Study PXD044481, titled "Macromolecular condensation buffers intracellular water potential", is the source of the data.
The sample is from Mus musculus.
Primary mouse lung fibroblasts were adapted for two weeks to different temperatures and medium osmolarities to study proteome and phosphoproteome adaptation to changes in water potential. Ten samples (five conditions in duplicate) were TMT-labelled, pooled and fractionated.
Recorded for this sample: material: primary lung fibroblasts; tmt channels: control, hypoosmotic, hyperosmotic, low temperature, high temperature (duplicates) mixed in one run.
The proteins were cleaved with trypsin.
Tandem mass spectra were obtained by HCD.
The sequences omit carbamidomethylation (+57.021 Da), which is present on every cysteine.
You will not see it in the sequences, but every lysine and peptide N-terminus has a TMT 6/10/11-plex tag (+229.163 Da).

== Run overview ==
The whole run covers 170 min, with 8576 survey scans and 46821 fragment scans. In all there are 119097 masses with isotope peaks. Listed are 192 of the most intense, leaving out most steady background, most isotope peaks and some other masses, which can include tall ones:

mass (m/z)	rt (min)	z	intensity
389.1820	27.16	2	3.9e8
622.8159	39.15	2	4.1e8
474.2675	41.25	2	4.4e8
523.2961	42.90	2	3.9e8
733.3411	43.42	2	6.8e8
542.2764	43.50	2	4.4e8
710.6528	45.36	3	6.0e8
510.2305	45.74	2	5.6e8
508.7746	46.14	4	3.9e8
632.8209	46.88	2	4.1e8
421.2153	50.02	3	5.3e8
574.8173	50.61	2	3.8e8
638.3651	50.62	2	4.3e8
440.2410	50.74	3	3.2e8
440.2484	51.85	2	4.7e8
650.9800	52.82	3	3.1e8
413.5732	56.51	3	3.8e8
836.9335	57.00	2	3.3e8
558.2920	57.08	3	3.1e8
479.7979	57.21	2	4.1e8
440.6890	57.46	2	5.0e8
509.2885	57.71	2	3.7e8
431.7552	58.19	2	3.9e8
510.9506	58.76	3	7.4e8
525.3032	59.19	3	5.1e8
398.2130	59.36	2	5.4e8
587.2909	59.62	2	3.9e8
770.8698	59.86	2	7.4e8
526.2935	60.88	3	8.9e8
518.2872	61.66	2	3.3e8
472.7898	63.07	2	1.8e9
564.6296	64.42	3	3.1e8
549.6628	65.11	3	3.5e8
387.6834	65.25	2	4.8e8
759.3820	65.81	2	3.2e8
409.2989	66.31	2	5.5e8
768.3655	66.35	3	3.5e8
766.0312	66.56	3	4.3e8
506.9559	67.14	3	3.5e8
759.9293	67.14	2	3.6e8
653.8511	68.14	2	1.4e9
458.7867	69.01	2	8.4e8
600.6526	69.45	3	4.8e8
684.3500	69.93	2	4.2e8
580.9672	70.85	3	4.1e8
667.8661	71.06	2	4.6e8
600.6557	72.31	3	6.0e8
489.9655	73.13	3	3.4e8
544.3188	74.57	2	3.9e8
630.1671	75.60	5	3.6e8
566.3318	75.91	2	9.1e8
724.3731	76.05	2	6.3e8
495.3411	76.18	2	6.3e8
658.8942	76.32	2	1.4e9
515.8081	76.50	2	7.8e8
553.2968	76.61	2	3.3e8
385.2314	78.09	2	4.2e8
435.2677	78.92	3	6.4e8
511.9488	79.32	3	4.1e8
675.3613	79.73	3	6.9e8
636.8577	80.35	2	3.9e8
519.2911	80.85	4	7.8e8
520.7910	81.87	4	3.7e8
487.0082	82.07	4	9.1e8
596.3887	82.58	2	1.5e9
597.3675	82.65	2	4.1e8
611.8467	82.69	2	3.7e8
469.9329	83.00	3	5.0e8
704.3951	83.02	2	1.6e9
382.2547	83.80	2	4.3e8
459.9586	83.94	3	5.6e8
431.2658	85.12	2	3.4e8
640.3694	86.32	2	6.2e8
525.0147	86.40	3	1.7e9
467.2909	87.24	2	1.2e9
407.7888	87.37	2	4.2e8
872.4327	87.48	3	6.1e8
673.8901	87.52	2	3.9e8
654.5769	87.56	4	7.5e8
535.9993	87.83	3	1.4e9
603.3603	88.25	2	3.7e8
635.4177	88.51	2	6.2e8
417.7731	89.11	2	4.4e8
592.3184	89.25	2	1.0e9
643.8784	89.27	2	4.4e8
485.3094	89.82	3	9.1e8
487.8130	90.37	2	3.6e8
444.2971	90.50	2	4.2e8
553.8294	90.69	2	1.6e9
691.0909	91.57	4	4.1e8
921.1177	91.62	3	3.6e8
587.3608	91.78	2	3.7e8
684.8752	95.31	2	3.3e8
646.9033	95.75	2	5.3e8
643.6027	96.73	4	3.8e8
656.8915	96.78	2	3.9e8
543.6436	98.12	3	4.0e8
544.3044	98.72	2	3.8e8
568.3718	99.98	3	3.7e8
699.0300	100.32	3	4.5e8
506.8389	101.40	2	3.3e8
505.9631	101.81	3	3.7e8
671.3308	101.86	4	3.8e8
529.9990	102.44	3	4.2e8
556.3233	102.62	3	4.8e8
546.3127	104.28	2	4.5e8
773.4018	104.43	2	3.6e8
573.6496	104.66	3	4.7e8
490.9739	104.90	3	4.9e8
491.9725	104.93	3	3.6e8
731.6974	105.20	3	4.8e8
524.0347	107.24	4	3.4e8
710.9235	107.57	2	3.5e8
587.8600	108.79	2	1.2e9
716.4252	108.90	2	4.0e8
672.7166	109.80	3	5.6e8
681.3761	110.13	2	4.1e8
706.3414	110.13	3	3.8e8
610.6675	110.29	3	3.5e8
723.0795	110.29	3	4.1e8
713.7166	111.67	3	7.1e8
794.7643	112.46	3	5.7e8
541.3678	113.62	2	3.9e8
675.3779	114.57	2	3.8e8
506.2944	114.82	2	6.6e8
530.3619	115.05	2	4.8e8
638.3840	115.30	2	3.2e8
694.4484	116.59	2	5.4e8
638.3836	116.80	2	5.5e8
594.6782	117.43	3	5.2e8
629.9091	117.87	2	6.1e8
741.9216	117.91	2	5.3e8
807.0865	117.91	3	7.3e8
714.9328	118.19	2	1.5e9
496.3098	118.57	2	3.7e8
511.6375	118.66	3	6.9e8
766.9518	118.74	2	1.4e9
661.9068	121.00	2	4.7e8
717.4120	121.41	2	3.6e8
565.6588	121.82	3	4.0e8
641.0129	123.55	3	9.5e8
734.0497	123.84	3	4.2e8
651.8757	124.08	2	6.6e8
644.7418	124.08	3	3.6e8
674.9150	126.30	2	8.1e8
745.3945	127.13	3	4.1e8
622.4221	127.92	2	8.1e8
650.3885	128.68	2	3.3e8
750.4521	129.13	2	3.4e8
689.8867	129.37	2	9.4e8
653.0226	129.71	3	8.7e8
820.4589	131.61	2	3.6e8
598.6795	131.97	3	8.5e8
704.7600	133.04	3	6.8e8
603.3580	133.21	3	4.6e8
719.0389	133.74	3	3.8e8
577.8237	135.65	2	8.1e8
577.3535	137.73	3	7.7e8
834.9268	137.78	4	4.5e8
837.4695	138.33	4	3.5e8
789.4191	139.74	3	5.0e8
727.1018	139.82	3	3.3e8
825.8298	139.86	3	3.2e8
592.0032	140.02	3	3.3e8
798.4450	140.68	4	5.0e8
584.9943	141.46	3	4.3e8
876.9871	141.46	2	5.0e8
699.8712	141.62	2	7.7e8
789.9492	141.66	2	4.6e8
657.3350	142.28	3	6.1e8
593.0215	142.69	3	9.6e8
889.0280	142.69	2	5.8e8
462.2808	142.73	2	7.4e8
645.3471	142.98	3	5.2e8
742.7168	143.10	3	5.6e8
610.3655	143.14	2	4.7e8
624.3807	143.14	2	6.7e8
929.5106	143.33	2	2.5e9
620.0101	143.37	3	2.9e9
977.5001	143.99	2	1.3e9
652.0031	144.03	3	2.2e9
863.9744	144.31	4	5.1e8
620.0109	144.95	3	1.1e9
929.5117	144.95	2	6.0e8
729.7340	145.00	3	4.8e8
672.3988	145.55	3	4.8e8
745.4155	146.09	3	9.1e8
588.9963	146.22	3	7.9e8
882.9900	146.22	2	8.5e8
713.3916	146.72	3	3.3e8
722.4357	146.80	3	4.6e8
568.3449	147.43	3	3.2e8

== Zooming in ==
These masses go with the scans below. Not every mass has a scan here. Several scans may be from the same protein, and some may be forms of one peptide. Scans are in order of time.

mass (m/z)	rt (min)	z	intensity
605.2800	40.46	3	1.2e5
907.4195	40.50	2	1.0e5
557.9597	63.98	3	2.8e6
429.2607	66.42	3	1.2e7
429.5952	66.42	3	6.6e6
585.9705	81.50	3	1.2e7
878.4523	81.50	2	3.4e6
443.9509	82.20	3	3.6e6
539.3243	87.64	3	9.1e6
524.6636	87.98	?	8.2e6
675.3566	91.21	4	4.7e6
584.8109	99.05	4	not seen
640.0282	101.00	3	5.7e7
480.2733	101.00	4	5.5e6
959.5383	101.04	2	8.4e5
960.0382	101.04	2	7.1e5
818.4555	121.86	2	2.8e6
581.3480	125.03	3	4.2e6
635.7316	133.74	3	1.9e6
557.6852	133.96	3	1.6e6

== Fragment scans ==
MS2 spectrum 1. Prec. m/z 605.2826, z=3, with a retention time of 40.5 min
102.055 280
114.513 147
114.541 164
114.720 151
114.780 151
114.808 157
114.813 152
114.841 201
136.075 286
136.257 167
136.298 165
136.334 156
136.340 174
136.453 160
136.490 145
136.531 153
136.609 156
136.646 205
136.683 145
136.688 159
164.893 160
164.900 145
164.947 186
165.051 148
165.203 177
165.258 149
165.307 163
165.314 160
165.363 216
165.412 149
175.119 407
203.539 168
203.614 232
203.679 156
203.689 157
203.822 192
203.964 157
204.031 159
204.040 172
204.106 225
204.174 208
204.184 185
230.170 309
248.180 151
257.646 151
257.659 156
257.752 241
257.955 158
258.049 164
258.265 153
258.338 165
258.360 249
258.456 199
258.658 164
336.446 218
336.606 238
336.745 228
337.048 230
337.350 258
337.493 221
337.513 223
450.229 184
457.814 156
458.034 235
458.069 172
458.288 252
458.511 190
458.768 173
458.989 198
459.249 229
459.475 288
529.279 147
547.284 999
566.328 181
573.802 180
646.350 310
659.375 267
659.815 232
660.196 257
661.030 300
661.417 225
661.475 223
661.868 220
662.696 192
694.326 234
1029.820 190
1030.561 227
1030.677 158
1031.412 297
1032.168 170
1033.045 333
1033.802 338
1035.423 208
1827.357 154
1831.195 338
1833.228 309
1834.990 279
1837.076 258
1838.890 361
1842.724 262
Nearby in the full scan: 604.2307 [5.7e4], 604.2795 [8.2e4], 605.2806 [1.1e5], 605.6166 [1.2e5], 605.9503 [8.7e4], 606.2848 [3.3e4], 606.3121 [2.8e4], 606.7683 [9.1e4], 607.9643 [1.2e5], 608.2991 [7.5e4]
Proposed sequence: SETM(ox)ETEDVPTSSR
Match probability: 0.90
Alternatives: none
Source protein: Transferrin receptor protein 1 (Tfrc, Q62351)
Matched peaks: y1 = 175.119, y4 = 450.229, y6 = 646.350, b4 = 694.326, b3-H2O = 529.279, imm(E) = 102.055, cleaved tag = 230.170

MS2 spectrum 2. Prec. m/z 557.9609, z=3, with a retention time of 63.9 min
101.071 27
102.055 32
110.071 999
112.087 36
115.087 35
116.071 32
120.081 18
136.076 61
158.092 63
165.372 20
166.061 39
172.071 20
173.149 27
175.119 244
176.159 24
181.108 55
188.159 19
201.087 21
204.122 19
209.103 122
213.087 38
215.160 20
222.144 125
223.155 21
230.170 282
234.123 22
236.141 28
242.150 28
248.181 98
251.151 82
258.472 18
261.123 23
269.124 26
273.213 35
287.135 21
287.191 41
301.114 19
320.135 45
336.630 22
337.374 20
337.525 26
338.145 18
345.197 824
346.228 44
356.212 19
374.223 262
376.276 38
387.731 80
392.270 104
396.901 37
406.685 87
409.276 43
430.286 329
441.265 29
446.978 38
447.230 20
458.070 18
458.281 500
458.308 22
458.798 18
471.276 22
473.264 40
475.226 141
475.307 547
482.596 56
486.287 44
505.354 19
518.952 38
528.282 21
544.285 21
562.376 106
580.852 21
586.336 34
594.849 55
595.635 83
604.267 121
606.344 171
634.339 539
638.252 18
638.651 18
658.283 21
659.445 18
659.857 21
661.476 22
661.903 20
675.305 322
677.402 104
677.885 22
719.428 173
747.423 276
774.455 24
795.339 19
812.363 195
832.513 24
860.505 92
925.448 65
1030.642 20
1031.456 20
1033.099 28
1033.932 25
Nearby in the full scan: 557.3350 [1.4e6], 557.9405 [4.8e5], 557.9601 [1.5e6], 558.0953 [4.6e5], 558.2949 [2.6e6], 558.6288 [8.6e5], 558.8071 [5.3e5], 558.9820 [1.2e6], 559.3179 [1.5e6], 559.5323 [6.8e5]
Proposed sequence: GSPYIIHAEGNER
Match probability: 0.99
Alternatives: none
Source protein: Malonate--CoA ligase ACSF3, mitochondrial (Acsf3, Q3URE1)
Matched peaks: y1 = 175.119, y4 = 475.226, y5 = 604.267, y6 = 675.305, y7 = 812.363, y7++ = 406.685, y8 = 925.448, b1 = 287.191, b2 = 374.223, b3 = 471.276, b4 = 634.339, b5 = 747.423, b6 = 860.505, y1-NH3 = 158.092, y2-NH3 = 287.135, y6-NH3 = 658.283, y7-NH3 = 795.339, b2-H2O = 356.212, a2 = 346.228, a4 = 606.344, a5 = 719.428, a6 = 832.513, int GN = 172.071, int HA-CO = 181.108, int AE = 201.087, int HA = 209.103, int IH-CO = 223.155, int IH = 251.151, int PY = 261.123, int EGN = 301.114, int HAE-H2O = 320.135, int HAE = 338.145, imm(E) = 102.055, imm(H) = 110.071, imm(R-NH3) = 112.087, imm(Y) = 136.076, cleaved tag = 230.170

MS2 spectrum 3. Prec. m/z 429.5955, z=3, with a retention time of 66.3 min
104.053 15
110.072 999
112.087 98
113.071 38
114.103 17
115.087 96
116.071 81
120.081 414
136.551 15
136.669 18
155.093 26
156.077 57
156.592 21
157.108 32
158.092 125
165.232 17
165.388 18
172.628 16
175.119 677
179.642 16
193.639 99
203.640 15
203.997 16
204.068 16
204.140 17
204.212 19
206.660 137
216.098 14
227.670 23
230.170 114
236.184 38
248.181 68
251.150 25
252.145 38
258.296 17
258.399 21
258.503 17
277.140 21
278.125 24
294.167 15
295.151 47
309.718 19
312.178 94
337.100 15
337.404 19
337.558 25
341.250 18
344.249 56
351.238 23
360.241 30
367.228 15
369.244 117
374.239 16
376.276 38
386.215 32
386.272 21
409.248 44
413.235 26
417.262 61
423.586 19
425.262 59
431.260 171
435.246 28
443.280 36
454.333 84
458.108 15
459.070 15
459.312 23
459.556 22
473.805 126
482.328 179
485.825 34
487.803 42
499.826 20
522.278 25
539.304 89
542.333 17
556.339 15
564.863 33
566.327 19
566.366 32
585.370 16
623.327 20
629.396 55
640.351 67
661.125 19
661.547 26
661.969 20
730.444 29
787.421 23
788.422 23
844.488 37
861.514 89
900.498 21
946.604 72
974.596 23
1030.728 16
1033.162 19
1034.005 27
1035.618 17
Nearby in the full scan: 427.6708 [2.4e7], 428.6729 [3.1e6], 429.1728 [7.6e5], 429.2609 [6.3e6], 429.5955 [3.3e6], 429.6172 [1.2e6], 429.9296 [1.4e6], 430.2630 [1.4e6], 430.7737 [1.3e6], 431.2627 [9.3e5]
Proposed sequence: RIFTNLHR picked at isotope +1
Match probability: 0.99
Alternatives: none
Source protein: Phosphatidylinositol transfer protein beta isoform (Pitpnb, P53811)
Matched peaks: y1 = 175.119, y2 = 312.178, y2++ = 156.592, y3 = 425.262, y4 = 539.304, y5 = 640.351, y6 = 787.421, y7 = 900.498, b1 = 386.272, b1++ = 193.639, b4++ = 374.239, b5 = 861.514, b5++ = 431.260, b6 = 974.596, b6++ = 487.803, y1-H2O = 157.108, y1-NH3 = 158.092, y2-H2O = 294.167, y2-NH3 = 295.151, y4-NH3 = 522.278, y5-NH3 = 623.327, b2-NH3 = 482.328, b3-NH3 = 629.396, b4-NH3 = 730.444, b5-NH3 = 844.488, a6 = 946.604, prec-NH3+++ = 423.586, int TN = 216.098, int LH = 251.150, imm(H) = 110.072, imm(R-NH3) = 112.087, imm(F) = 120.081, cleaved tag = 230.170, y6 M+1 = 788.422

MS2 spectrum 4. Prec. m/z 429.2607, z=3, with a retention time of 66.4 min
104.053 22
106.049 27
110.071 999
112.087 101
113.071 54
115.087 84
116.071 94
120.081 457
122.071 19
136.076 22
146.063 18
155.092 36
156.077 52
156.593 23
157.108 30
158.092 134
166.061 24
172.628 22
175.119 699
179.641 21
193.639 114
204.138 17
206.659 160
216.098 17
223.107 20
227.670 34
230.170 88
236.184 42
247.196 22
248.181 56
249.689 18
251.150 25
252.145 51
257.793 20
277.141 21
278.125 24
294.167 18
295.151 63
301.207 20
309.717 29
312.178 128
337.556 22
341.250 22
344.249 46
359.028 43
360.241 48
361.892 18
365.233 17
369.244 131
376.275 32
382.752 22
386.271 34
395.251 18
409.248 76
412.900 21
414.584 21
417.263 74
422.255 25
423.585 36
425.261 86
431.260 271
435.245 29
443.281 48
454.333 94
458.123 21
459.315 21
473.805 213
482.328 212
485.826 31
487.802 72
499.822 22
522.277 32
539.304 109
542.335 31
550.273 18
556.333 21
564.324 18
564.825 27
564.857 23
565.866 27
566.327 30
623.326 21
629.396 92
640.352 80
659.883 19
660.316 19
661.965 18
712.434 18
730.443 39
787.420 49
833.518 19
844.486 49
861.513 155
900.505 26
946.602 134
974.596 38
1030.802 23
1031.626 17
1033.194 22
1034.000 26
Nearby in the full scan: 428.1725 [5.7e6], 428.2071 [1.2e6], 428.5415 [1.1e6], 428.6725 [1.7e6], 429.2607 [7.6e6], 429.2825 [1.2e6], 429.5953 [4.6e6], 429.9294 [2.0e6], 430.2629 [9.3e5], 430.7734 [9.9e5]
Proposed sequence: RIFTNLHR
Match probability: 0.99
Alternatives: none
Source protein: Phosphatidylinositol transfer protein beta isoform (Pitpnb, P53811)
Matched peaks: y1 = 175.119, y2 = 312.178, y2++ = 156.593, y3 = 425.261, y4 = 539.304, y5 = 640.352, y6 = 787.420, y7 = 900.505, b1 = 386.271, b1++ = 193.639, b5 = 861.513, b5++ = 431.260, b6 = 974.596, b6++ = 487.802, b7++ = 556.333, y1-H2O = 157.108, y1-NH3 = 158.092, y2-H2O = 294.167, y2-NH3 = 295.151, y4-NH3 = 522.277, y5-NH3 = 623.326, b2-NH3 = 482.328, b3-NH3 = 629.396, b4-NH3 = 730.443, b4-H2O++ = 365.233, b5-NH3 = 844.486, b5-H2O++ = 422.255, a5 = 833.518, a6 = 946.602, prec-NH3+++ = 423.585, int TN = 216.098, int LH = 251.150, imm(H) = 110.071, imm(R-NH3) = 112.087, imm(F) = 120.081, cleaved tag = 230.170

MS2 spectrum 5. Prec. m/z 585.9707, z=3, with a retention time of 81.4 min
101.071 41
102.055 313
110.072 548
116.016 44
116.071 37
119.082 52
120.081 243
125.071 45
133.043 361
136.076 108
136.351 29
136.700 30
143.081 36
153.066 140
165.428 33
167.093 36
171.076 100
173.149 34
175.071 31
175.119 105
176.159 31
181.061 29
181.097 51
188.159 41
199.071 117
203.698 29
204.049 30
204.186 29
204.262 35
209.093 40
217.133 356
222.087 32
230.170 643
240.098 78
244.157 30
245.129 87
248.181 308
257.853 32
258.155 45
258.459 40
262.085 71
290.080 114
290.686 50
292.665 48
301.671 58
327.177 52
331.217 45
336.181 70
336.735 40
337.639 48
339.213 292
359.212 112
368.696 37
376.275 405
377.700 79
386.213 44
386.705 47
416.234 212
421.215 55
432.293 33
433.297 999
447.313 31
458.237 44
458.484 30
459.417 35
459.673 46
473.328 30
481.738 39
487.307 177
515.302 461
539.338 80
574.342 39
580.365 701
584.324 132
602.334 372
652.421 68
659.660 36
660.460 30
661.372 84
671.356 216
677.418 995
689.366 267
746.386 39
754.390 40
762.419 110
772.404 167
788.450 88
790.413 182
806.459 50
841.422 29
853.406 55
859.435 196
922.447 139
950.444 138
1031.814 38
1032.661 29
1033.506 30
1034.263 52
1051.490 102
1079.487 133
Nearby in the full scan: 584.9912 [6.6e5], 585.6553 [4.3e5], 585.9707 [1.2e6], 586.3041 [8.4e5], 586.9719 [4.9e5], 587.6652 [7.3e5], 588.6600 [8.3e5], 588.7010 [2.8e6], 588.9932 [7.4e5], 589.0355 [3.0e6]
Proposed sequence: EGVSSTCEPFGK
Match probability: 0.99
Alternatives: none
Source protein: Synaptosomal-associated protein 47 (Snap47, Q8R570)
Matched peaks: y1 = 376.275, y2 = 433.297, y3 = 580.365, y3++ = 290.686, y4 = 677.418, y4++ = 339.213, y5 = 806.459, b1 = 359.212, b2 = 416.234, b3 = 515.302, b4 = 602.334, b5 = 689.366, b6 = 790.413, b7 = 950.444, b8 = 1079.487, y5-H2O = 788.450, b4-H2O = 584.324, b5-H2O = 671.356, b6-H2O = 772.404, a1 = 331.217, a3 = 487.307, a4 = 574.342, a5 = 661.372, a6 = 762.419, a7 = 922.447, a8 = 1051.490, int SS = 175.071, int PF-CO = 217.133, int PF = 245.129, int TC = 262.085, int CE = 290.080, imm(E) = 102.055, imm(F) = 120.081, imm(C(cam)) = 133.043, cleaved tag = 230.170

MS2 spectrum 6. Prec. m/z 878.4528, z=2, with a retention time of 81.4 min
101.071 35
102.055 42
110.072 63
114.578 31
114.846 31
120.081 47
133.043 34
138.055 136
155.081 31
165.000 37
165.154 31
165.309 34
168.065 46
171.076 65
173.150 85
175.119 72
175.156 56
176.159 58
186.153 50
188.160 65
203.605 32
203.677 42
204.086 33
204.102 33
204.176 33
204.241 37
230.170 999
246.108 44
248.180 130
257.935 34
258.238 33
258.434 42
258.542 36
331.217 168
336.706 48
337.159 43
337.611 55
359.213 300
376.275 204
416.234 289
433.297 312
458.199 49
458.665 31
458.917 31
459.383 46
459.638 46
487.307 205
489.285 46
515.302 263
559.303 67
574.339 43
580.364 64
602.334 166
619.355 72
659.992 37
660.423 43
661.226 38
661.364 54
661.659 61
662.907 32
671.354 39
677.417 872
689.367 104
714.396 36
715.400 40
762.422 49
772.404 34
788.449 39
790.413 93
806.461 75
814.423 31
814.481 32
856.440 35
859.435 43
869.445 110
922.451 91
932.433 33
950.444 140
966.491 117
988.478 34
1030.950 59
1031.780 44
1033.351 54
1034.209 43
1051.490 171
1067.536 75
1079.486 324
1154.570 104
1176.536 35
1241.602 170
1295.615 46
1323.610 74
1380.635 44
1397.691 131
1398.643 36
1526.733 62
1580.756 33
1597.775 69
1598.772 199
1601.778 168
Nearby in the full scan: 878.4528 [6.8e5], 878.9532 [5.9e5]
Same neutral mass as scan 5, at another charge and at about the same time. Shared peaks include that scan's b6, b7, b8, y1, y2, y3, y4 and y5.
Proposed sequence: EGVSSTCEPFGK
Match probability: 0.99
Alternatives: none
Source protein: Synaptosomal-associated protein 47 (Snap47, Q8R570)
Matched peaks: y1 = 376.275, y2 = 433.297, y3 = 580.364, y4 = 677.417, y5 = 806.461, y6 = 966.491, y7 = 1067.536, y8 = 1154.570, y9 = 1241.602, y11 = 1397.691, b1 = 359.213, b2 = 416.234, b3 = 515.302, b4 = 602.334, b5 = 689.367, b6 = 790.413, b7 = 950.444, b8 = 1079.486, b9 = 1176.536, b10 = 1323.610, b11 = 1380.635, y5-H2O = 788.449, b5-H2O = 671.354, b6-H2O = 772.404, b7-H2O = 932.433, a1 = 331.217, a3 = 487.307, a4 = 574.339, a6 = 762.422, a7 = 922.451, a8 = 1051.490, a10 = 1295.615, prec-H2O++ = 869.445, imm(E) = 102.055, imm(F) = 120.081, imm(C(cam)) = 133.043, cleaved tag = 230.170

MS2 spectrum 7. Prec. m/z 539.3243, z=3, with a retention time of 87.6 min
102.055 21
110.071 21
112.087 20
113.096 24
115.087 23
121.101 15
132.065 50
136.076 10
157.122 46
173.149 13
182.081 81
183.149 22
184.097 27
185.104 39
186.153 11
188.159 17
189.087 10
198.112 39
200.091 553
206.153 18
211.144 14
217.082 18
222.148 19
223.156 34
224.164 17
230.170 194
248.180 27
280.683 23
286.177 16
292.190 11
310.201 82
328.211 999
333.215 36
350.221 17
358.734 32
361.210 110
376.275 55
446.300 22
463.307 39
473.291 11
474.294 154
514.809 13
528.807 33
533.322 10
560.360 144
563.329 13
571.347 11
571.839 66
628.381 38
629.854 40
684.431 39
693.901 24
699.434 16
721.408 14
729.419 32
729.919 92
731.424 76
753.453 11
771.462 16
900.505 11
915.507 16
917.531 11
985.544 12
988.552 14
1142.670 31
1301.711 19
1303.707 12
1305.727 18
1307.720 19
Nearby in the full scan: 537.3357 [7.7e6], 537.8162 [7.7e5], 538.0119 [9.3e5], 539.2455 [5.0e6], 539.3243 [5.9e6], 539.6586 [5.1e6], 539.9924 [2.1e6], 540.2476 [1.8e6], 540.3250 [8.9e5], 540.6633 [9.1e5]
Proposed sequence: MLPLSERPSK
Match probability: 0.99
Alternatives: none
Source protein: Interferon regulatory factor 2 (Irf2, P23906)
Matched peaks: y1 = 376.275, y2 = 463.307, y3 = 560.360, y3++ = 280.683, y4++ = 358.734, y8 = 1142.670, y8++ = 571.839, y9++ = 628.381, b1 = 361.210, b2 = 474.294, b3 = 571.347, b4 = 684.431, b5 = 771.462, b6 = 900.505, b7++ = 528.807, y4-NH3 = 699.434, y4-NH3++ = 350.221, y6-NH3 = 915.507, y8-NH3++ = 563.329, b5-H2O = 753.453, a1 = 333.215, a2 = 446.300, prec-H2O+++ = 533.322, imm(E) = 102.055, imm(R-NH3) = 112.087, cleaved tag = 230.170

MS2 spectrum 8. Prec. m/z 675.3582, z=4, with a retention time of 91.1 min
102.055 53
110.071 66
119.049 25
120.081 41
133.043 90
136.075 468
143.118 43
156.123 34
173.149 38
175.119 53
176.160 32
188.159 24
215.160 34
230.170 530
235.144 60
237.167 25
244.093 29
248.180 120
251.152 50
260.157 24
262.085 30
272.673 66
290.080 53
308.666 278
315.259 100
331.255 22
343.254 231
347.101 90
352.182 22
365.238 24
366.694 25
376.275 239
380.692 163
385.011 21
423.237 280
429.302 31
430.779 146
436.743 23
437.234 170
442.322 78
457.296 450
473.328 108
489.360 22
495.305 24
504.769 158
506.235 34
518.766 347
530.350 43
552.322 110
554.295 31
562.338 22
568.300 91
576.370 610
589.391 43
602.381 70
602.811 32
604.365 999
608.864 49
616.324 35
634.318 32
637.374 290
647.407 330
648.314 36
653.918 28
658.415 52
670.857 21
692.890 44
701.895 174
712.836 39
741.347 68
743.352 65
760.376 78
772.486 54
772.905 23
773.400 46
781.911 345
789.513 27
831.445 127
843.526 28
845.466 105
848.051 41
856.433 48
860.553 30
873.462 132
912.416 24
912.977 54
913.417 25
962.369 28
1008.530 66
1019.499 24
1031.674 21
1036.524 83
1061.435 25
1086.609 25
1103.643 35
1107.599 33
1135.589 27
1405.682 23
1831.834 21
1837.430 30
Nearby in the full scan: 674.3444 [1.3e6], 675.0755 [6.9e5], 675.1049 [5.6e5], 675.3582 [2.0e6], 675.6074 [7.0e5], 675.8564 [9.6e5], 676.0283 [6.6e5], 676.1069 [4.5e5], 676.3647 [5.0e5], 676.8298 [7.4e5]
Proposed sequence: RDDSGIYVCEGINEAGISRK picked at isotope +1
Match probability: 0.99
Alternatives: none
Source protein: Vascular cell adhesion protein 1 (Vcam1, P29533)
Matched peaks: y1 = 376.275, y5 = 789.513, y6 = 860.553, y6++ = 430.779, y7++ = 495.305, y8 = 1103.643, y8++ = 552.322, y9++ = 608.864, y10++ = 637.374, y11++ = 701.895, y12++ = 781.911, y13++ = 831.445, y14++ = 912.977, b2++ = 251.152, b3 = 616.324, b3++ = 308.666, b4++ = 352.182, b5 = 760.376, b5++ = 380.692, b6 = 873.462, b6++ = 437.234, b7 = 1036.524, b7++ = 518.766, b8 = 1135.589, b8++ = 568.300, b9++ = 648.314, b10++ = 712.836, b11++ = 741.347, y3-NH3 = 602.381, y5-NH3 = 772.486, y6-NH3 = 843.526, y8-NH3 = 1086.609, y11-H2O++ = 692.890, y12-H2O++ = 772.905, y12-NH3++ = 773.400, b5-NH3 = 743.352, b6-NH3 = 856.433, b7-NH3 = 1019.499, a6 = 845.466, a7 = 1008.530, a8 = 1107.599, int NE = 244.093, int CE-CO = 262.085, int CE = 290.080, int CEG = 347.101, imm(E) = 102.055, imm(C(cam)) = 133.043, imm(Y) = 136.075, cleaved tag = 230.170

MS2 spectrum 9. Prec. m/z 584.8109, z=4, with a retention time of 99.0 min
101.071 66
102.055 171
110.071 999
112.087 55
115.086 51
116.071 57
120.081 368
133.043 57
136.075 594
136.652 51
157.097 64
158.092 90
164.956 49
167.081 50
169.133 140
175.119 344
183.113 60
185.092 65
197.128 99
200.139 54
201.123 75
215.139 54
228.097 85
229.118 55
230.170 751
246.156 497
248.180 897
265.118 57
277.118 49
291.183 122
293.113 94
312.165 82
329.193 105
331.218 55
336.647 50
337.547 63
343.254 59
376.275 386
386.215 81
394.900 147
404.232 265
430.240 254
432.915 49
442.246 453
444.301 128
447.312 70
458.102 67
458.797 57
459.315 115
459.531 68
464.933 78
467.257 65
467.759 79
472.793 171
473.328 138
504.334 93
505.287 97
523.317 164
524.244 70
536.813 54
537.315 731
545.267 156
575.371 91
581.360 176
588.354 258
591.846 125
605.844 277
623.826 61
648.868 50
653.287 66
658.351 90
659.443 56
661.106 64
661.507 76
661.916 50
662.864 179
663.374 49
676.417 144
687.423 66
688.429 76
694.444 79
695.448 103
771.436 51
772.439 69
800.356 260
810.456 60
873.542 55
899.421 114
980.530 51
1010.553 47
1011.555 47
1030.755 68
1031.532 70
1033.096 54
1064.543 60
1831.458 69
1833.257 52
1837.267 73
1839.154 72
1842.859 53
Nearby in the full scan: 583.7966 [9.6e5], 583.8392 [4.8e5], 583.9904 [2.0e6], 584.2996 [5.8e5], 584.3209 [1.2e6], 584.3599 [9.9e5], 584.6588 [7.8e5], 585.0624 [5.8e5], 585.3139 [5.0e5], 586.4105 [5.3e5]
Proposed sequence: VKEEEHNLVFEYDAR
Match probability: 0.99
Alternatives: none
Source protein: GRIP and coiled-coil domain-containing protein 2 (Gcc2, Q8CHG3)
Matched peaks: y1 = 175.119, y2 = 246.156, y4 = 524.244, y5 = 653.287, y6 = 800.356, y7 = 899.421, b4++ = 472.793, b5++ = 537.315, b6++ = 605.844, b6+++ = 404.232, b7++ = 662.864, b7+++ = 442.246, y1-NH3 = 158.092, imm(E) = 102.055, imm(H) = 110.071, imm(R-NH3) = 112.087, imm(F) = 120.081, imm(Y) = 136.075, cleaved tag = 230.170

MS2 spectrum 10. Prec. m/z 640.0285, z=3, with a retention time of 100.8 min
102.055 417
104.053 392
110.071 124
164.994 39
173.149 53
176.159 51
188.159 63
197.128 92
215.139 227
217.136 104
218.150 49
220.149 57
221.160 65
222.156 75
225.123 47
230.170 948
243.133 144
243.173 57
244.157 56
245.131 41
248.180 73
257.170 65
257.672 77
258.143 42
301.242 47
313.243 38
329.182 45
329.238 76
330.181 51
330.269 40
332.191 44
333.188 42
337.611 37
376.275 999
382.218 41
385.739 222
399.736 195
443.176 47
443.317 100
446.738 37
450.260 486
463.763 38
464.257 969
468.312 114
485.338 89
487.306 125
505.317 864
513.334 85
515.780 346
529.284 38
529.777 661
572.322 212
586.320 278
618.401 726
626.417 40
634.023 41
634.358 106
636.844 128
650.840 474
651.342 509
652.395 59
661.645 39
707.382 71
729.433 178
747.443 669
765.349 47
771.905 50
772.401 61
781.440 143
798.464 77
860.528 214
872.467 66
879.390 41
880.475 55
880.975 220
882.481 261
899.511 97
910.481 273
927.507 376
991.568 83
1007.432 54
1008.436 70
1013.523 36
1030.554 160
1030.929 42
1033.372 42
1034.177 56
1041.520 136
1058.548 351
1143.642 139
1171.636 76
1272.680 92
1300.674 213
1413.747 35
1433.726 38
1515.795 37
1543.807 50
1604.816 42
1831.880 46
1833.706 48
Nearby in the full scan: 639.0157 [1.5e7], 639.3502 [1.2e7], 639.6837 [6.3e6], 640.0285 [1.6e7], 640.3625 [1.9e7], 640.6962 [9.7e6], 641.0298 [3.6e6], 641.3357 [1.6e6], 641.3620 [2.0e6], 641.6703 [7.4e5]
Proposed sequence: VRPSEEMIELEK
Match probability: 0.99
Alternatives: none
Source protein: PALM2-AKAP2 fusion protein (Pakap, O54931)
Matched peaks: y1 = 376.275, y2 = 505.317, y3 = 618.401, y4 = 747.443, y5 = 860.528, y6 = 991.568, y10 = 1433.726, b1 = 329.238, b2 = 485.338, b2++ = 243.173, b5 = 798.464, b5++ = 399.736, b6 = 927.507, b6++ = 464.257, b7 = 1058.548, b7++ = 529.777, b8 = 1171.636, b8++ = 586.320, b9 = 1300.674, b9++ = 650.840, b10 = 1413.747, b10++ = 707.382, b11++ = 771.905, y2-H2O = 487.306, y2-H2O++ = 244.157, y4-H2O = 729.433, b2-NH3 = 468.312, b4-NH3 = 652.395, b5-NH3 = 781.440, b6-NH3 = 910.481, b7-NH3 = 1041.520, a1 = 301.242, a6 = 899.511, a7 = 1030.554, a8 = 1143.642, a9 = 1272.680, prec-H2O+++ = 634.023, prec-NH3+++ = 634.358, int IE-CO = 215.139, int MI-CO = 217.136, int IE-H2O = 225.123, int IE = 243.133, int MI = 245.131, int PSEE = 443.176, imm(E) = 102.055, imm(M) = 104.053, cleaved tag = 230.170, b9++ M+1 = 651.342, b11++ M+1 = 772.401

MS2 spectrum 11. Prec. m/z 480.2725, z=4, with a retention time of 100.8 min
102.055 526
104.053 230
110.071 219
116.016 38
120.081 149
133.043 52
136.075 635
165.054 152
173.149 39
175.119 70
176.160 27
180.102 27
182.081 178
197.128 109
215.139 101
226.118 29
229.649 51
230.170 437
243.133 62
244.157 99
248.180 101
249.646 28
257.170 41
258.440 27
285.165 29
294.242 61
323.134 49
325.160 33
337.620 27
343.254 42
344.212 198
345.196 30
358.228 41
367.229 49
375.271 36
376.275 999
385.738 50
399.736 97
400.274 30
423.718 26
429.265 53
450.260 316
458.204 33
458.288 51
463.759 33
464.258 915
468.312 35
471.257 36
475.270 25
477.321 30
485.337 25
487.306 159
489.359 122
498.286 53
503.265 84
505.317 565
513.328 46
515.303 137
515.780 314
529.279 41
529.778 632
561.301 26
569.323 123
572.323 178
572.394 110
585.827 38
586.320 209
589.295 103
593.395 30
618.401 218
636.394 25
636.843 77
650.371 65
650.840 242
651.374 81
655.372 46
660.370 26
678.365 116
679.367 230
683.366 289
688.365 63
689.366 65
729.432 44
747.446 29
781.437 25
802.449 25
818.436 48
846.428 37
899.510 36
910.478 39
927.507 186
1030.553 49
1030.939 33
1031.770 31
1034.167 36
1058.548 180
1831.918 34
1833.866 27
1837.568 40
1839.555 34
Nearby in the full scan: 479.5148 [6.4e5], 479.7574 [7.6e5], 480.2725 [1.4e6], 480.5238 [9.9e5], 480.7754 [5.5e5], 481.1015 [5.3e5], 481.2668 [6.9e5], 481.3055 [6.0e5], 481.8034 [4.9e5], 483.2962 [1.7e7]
Same neutral mass as scan 10, at another charge and at about the same time. Recurring here: that scan's b7, b7++, b8++, b9++, y1, y2, y3 and y4.
Proposed sequence: VRPSEEMIELEK
Match probability: 0.99
Alternatives: none
Source protein: PALM2-AKAP2 fusion protein (Pakap, O54931)
Matched peaks: y1 = 376.275, y2 = 505.317, y3 = 618.401, y4 = 747.446, b2 = 485.337, b5++ = 399.736, b6 = 927.507, b6++ = 464.258, b7 = 1058.548, b7++ = 529.778, b8++ = 586.320, b9++ = 650.840, y2-H2O = 487.306, y2-H2O++ = 244.157, y4-H2O = 729.432, b2-NH3 = 468.312, b5-NH3 = 781.437, b6-NH3 = 910.478, a6 = 899.510, a7 = 1030.553, int IE-CO = 215.139, int IE = 243.133, imm(E) = 102.055, imm(M) = 104.053, cleaved tag = 230.170

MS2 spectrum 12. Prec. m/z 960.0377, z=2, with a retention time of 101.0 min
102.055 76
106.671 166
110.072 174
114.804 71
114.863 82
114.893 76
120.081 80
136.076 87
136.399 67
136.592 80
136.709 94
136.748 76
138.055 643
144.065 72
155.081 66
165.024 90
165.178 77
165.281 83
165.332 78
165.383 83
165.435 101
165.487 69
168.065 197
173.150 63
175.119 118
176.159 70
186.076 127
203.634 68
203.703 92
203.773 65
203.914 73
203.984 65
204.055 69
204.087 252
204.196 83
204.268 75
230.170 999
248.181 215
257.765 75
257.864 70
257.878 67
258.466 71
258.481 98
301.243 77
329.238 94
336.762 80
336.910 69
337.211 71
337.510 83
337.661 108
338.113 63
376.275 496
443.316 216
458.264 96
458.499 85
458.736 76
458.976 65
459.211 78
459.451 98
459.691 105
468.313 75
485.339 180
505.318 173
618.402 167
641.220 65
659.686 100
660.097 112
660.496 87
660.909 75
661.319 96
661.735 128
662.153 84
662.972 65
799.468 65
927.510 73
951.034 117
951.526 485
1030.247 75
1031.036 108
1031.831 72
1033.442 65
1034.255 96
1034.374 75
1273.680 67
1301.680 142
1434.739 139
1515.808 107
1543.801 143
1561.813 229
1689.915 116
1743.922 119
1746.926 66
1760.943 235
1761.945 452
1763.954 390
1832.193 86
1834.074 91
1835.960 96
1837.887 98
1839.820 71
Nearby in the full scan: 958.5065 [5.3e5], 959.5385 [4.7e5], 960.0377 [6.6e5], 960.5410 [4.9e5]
Proposed sequence: VRPSEEMIELEK picked at isotope +1
Match probability: 0.75
Alternatives: none
Source protein: PALM2-AKAP2 fusion protein (Pakap, O54931), if the peptide is right
Matched peaks: y1 = 376.275, y2 = 505.318, y3 = 618.402, b1 = 329.238, b2 = 485.339, b6 = 927.510, b2-NH3 = 468.313, a1 = 301.243, prec-NH3++ = 951.034, imm(E) = 102.055, cleaved tag = 230.170

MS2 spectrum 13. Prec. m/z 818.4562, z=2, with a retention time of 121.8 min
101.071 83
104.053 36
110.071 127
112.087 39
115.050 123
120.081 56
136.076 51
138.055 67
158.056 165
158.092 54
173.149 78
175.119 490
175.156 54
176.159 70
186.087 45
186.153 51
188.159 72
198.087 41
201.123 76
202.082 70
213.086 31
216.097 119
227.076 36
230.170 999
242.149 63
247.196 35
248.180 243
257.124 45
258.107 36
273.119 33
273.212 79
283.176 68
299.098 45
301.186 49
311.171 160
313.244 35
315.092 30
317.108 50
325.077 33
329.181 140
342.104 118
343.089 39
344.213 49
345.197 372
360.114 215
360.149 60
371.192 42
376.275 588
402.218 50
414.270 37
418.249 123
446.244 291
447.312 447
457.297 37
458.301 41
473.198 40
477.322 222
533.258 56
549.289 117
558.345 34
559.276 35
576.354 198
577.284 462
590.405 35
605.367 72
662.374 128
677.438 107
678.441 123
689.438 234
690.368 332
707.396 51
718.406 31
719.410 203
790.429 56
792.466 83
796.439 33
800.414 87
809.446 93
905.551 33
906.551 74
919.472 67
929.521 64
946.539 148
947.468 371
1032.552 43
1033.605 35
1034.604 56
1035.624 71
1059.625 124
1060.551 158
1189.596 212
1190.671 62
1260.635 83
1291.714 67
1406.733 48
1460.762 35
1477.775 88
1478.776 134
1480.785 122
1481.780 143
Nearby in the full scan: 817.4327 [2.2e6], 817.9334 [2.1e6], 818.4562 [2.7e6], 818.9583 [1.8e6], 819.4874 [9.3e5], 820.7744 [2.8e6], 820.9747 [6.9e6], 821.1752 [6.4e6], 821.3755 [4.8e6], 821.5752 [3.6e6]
Proposed sequence: DTMLQELEAK
Match probability: 0.99
Alternatives: none
Source protein: GRIP and coiled-coil domain-containing protein 2 (Gcc2, Q8CHG3)
Matched peaks: y1 = 376.275, y2 = 447.312, y3 = 576.354, y4 = 689.438, y6 = 946.539, y7 = 1059.625, y8 = 1190.671, y9 = 1291.714, b1 = 345.197, b2 = 446.244, b3 = 577.284, b4 = 690.368, b6 = 947.468, b7 = 1060.551, b8 = 1189.596, b9 = 1260.635, y3-H2O = 558.345, y6-NH3 = 929.521, b3-H2O = 559.276, b5-H2O = 800.414, a2 = 418.249, a3 = 549.289, a4 = 662.374, a6 = 919.472, a7 = 1032.552, prec-H2O++ = 809.446, int LQ = 242.149, int QE = 258.107, int LQE = 371.192, imm(Q) = 101.071, imm(M) = 104.053, cleaved tag = 230.170

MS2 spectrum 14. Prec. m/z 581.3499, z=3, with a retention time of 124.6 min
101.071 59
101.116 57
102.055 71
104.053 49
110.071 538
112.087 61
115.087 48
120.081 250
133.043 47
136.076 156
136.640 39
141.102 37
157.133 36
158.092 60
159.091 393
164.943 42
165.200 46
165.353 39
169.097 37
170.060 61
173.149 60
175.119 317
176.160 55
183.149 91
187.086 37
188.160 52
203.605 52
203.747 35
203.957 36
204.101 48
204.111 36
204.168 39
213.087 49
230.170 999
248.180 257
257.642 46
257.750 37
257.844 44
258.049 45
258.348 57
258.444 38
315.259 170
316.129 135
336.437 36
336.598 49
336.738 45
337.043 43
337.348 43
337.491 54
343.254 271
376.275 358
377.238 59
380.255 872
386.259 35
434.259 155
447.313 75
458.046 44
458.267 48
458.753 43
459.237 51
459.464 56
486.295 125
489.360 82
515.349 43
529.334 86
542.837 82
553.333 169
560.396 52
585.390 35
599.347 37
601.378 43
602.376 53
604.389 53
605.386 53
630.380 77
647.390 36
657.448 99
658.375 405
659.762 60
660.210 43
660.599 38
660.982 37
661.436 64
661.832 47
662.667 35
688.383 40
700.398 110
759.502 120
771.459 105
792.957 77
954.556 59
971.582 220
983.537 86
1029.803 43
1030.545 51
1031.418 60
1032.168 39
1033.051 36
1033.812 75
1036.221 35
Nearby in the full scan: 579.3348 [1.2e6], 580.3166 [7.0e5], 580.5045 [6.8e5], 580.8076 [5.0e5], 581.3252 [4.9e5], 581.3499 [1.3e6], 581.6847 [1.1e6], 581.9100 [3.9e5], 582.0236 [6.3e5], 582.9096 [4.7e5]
Proposed sequence: IWEIPDGGLKR
Match probability: 0.99
Alternatives: none
Source protein: Coronin-2B (Coro2b, Q8BH44)
Matched peaks: y1 = 175.119, y5 = 759.502, y5++ = 380.255, y7 = 971.582, y7++ = 486.295, y8++ = 542.837, y10++ = 700.398, b1 = 343.254, b2 = 529.334, b3 = 658.375, b4 = 771.459, b6 = 983.537, y1-NH3 = 158.092, y2-NH3 = 515.349, y7-NH3 = 954.556, a1 = 315.259, a3 = 630.380, int GGLK = 585.390, imm(E) = 102.055, imm(R-NH3) = 112.087, imm(W) = 159.091, cleaved tag = 230.170

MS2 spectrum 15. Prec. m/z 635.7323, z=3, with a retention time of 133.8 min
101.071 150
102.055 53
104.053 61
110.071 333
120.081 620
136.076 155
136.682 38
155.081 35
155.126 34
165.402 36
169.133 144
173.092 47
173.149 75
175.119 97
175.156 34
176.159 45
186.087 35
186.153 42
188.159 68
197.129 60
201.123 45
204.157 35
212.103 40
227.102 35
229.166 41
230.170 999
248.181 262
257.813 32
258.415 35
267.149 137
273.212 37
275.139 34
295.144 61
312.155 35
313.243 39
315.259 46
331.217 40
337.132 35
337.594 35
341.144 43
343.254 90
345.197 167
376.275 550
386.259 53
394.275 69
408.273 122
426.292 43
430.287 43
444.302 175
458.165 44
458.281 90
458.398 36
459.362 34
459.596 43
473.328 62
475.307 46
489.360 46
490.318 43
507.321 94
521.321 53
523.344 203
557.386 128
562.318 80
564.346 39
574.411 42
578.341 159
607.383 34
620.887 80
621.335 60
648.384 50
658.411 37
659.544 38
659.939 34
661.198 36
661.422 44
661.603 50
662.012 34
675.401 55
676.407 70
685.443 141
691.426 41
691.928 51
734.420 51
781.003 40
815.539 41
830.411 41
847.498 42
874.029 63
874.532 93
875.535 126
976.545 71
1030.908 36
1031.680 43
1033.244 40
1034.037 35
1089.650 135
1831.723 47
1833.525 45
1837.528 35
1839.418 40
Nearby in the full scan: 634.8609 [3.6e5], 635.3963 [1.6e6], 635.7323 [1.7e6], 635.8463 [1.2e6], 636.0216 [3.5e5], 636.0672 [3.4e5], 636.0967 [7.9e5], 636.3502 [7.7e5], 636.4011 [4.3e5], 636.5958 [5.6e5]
Proposed sequence: no confident match

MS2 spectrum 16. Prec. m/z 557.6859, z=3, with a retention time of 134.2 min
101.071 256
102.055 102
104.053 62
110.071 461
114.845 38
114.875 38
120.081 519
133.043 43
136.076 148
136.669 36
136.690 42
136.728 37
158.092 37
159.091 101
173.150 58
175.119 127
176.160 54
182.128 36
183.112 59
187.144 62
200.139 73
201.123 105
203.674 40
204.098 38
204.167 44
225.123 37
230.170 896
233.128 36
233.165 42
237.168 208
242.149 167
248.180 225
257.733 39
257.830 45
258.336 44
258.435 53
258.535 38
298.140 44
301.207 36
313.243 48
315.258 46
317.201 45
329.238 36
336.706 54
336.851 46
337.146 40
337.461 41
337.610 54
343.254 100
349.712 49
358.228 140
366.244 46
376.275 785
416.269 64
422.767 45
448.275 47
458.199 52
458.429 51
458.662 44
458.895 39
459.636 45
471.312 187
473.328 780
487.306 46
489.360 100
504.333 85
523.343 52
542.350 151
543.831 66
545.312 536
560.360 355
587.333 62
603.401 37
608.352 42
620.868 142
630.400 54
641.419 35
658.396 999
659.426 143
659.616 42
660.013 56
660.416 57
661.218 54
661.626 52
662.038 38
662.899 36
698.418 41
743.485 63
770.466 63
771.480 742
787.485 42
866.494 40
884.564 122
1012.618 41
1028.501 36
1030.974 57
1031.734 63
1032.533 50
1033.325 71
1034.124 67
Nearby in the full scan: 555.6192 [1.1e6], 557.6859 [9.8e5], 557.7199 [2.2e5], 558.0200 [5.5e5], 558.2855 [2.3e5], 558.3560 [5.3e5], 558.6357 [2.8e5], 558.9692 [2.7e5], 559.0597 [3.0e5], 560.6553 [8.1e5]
Proposed sequence: SVELIIQVSPK
Match probability: 0.99
Alternatives: none
Source protein: Vascular cell adhesion protein 1 (Vcam1, P29533)
Matched peaks: y1 = 376.275, y2 = 473.328, y2++ = 237.168, y3 = 560.360, y4 = 659.426, y5 = 787.485, b1 = 317.201, b2 = 416.269, b3 = 545.312, b4 = 658.396, b5 = 771.480, b6 = 884.564, b7 = 1012.618, y3-H2O = 542.350, y4-H2O = 641.419, y5-NH3 = 770.466, a4 = 630.400, a5 = 743.485, int IQ = 242.149, imm(Q) = 101.071, imm(E) = 102.055, cleaved tag = 230.170

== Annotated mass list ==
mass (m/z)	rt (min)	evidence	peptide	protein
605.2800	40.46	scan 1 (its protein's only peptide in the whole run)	SETM(ox)ETEDVPTSSR	Tfrc (rests on one peptide)
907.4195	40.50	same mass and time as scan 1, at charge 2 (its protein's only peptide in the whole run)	SETM(ox)ETEDVPTSSR	Tfrc (rests on one peptide)
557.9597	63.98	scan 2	GSPYIIHAEGNER	Acsf3
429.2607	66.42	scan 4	RIFTNLHR	Pitpnb
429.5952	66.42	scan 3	RIFTNLHR picked at isotope +1	Pitpnb
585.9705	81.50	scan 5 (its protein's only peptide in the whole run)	EGVSSTCEPFGK	Snap47 (rests on one peptide)
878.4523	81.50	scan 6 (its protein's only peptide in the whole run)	EGVSSTCEPFGK	Snap47 (rests on one peptide)
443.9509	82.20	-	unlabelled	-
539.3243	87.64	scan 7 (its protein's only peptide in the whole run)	MLPLSERPSK	Irf2 (rests on one peptide)
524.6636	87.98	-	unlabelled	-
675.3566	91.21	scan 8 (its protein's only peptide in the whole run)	RDDSGIYVCEGINEAGISRK picked at isotope +1	Vcam1 (rests on one peptide)
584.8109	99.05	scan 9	VKEEEHNLVFEYDAR	Gcc2
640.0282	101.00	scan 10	VRPSEEMIELEK	Pakap
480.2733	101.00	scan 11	VRPSEEMIELEK	Pakap
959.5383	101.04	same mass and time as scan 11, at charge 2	VRPSEEMIELEK	Pakap
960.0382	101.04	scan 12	VRPSEEMIELEK picked at isotope +1 (uncertain)	Pakap, if the peptide is right
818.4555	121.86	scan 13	DTMLQELEAK	Gcc2
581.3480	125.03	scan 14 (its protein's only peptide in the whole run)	IWEIPDGGLKR	Coro2b (rests on one peptide)
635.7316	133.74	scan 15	unlabelled	-
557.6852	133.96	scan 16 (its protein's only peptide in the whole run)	SVELIIQVSPK	Vcam1 (rests on one peptide)

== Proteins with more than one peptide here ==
- Scans 8 and 16: 2 peptides of Vascular cell adhesion protein 1 (Vcam1, P29533). These scans cover residues 571-601 of its 739 residues.
- Scans 9 and 13: 2 peptides of GRIP and coiled-coil domain-containing protein 2 (Gcc2, Q8CHG3). These scans cover residues 574-583 and 784-798 of its 1680 residues.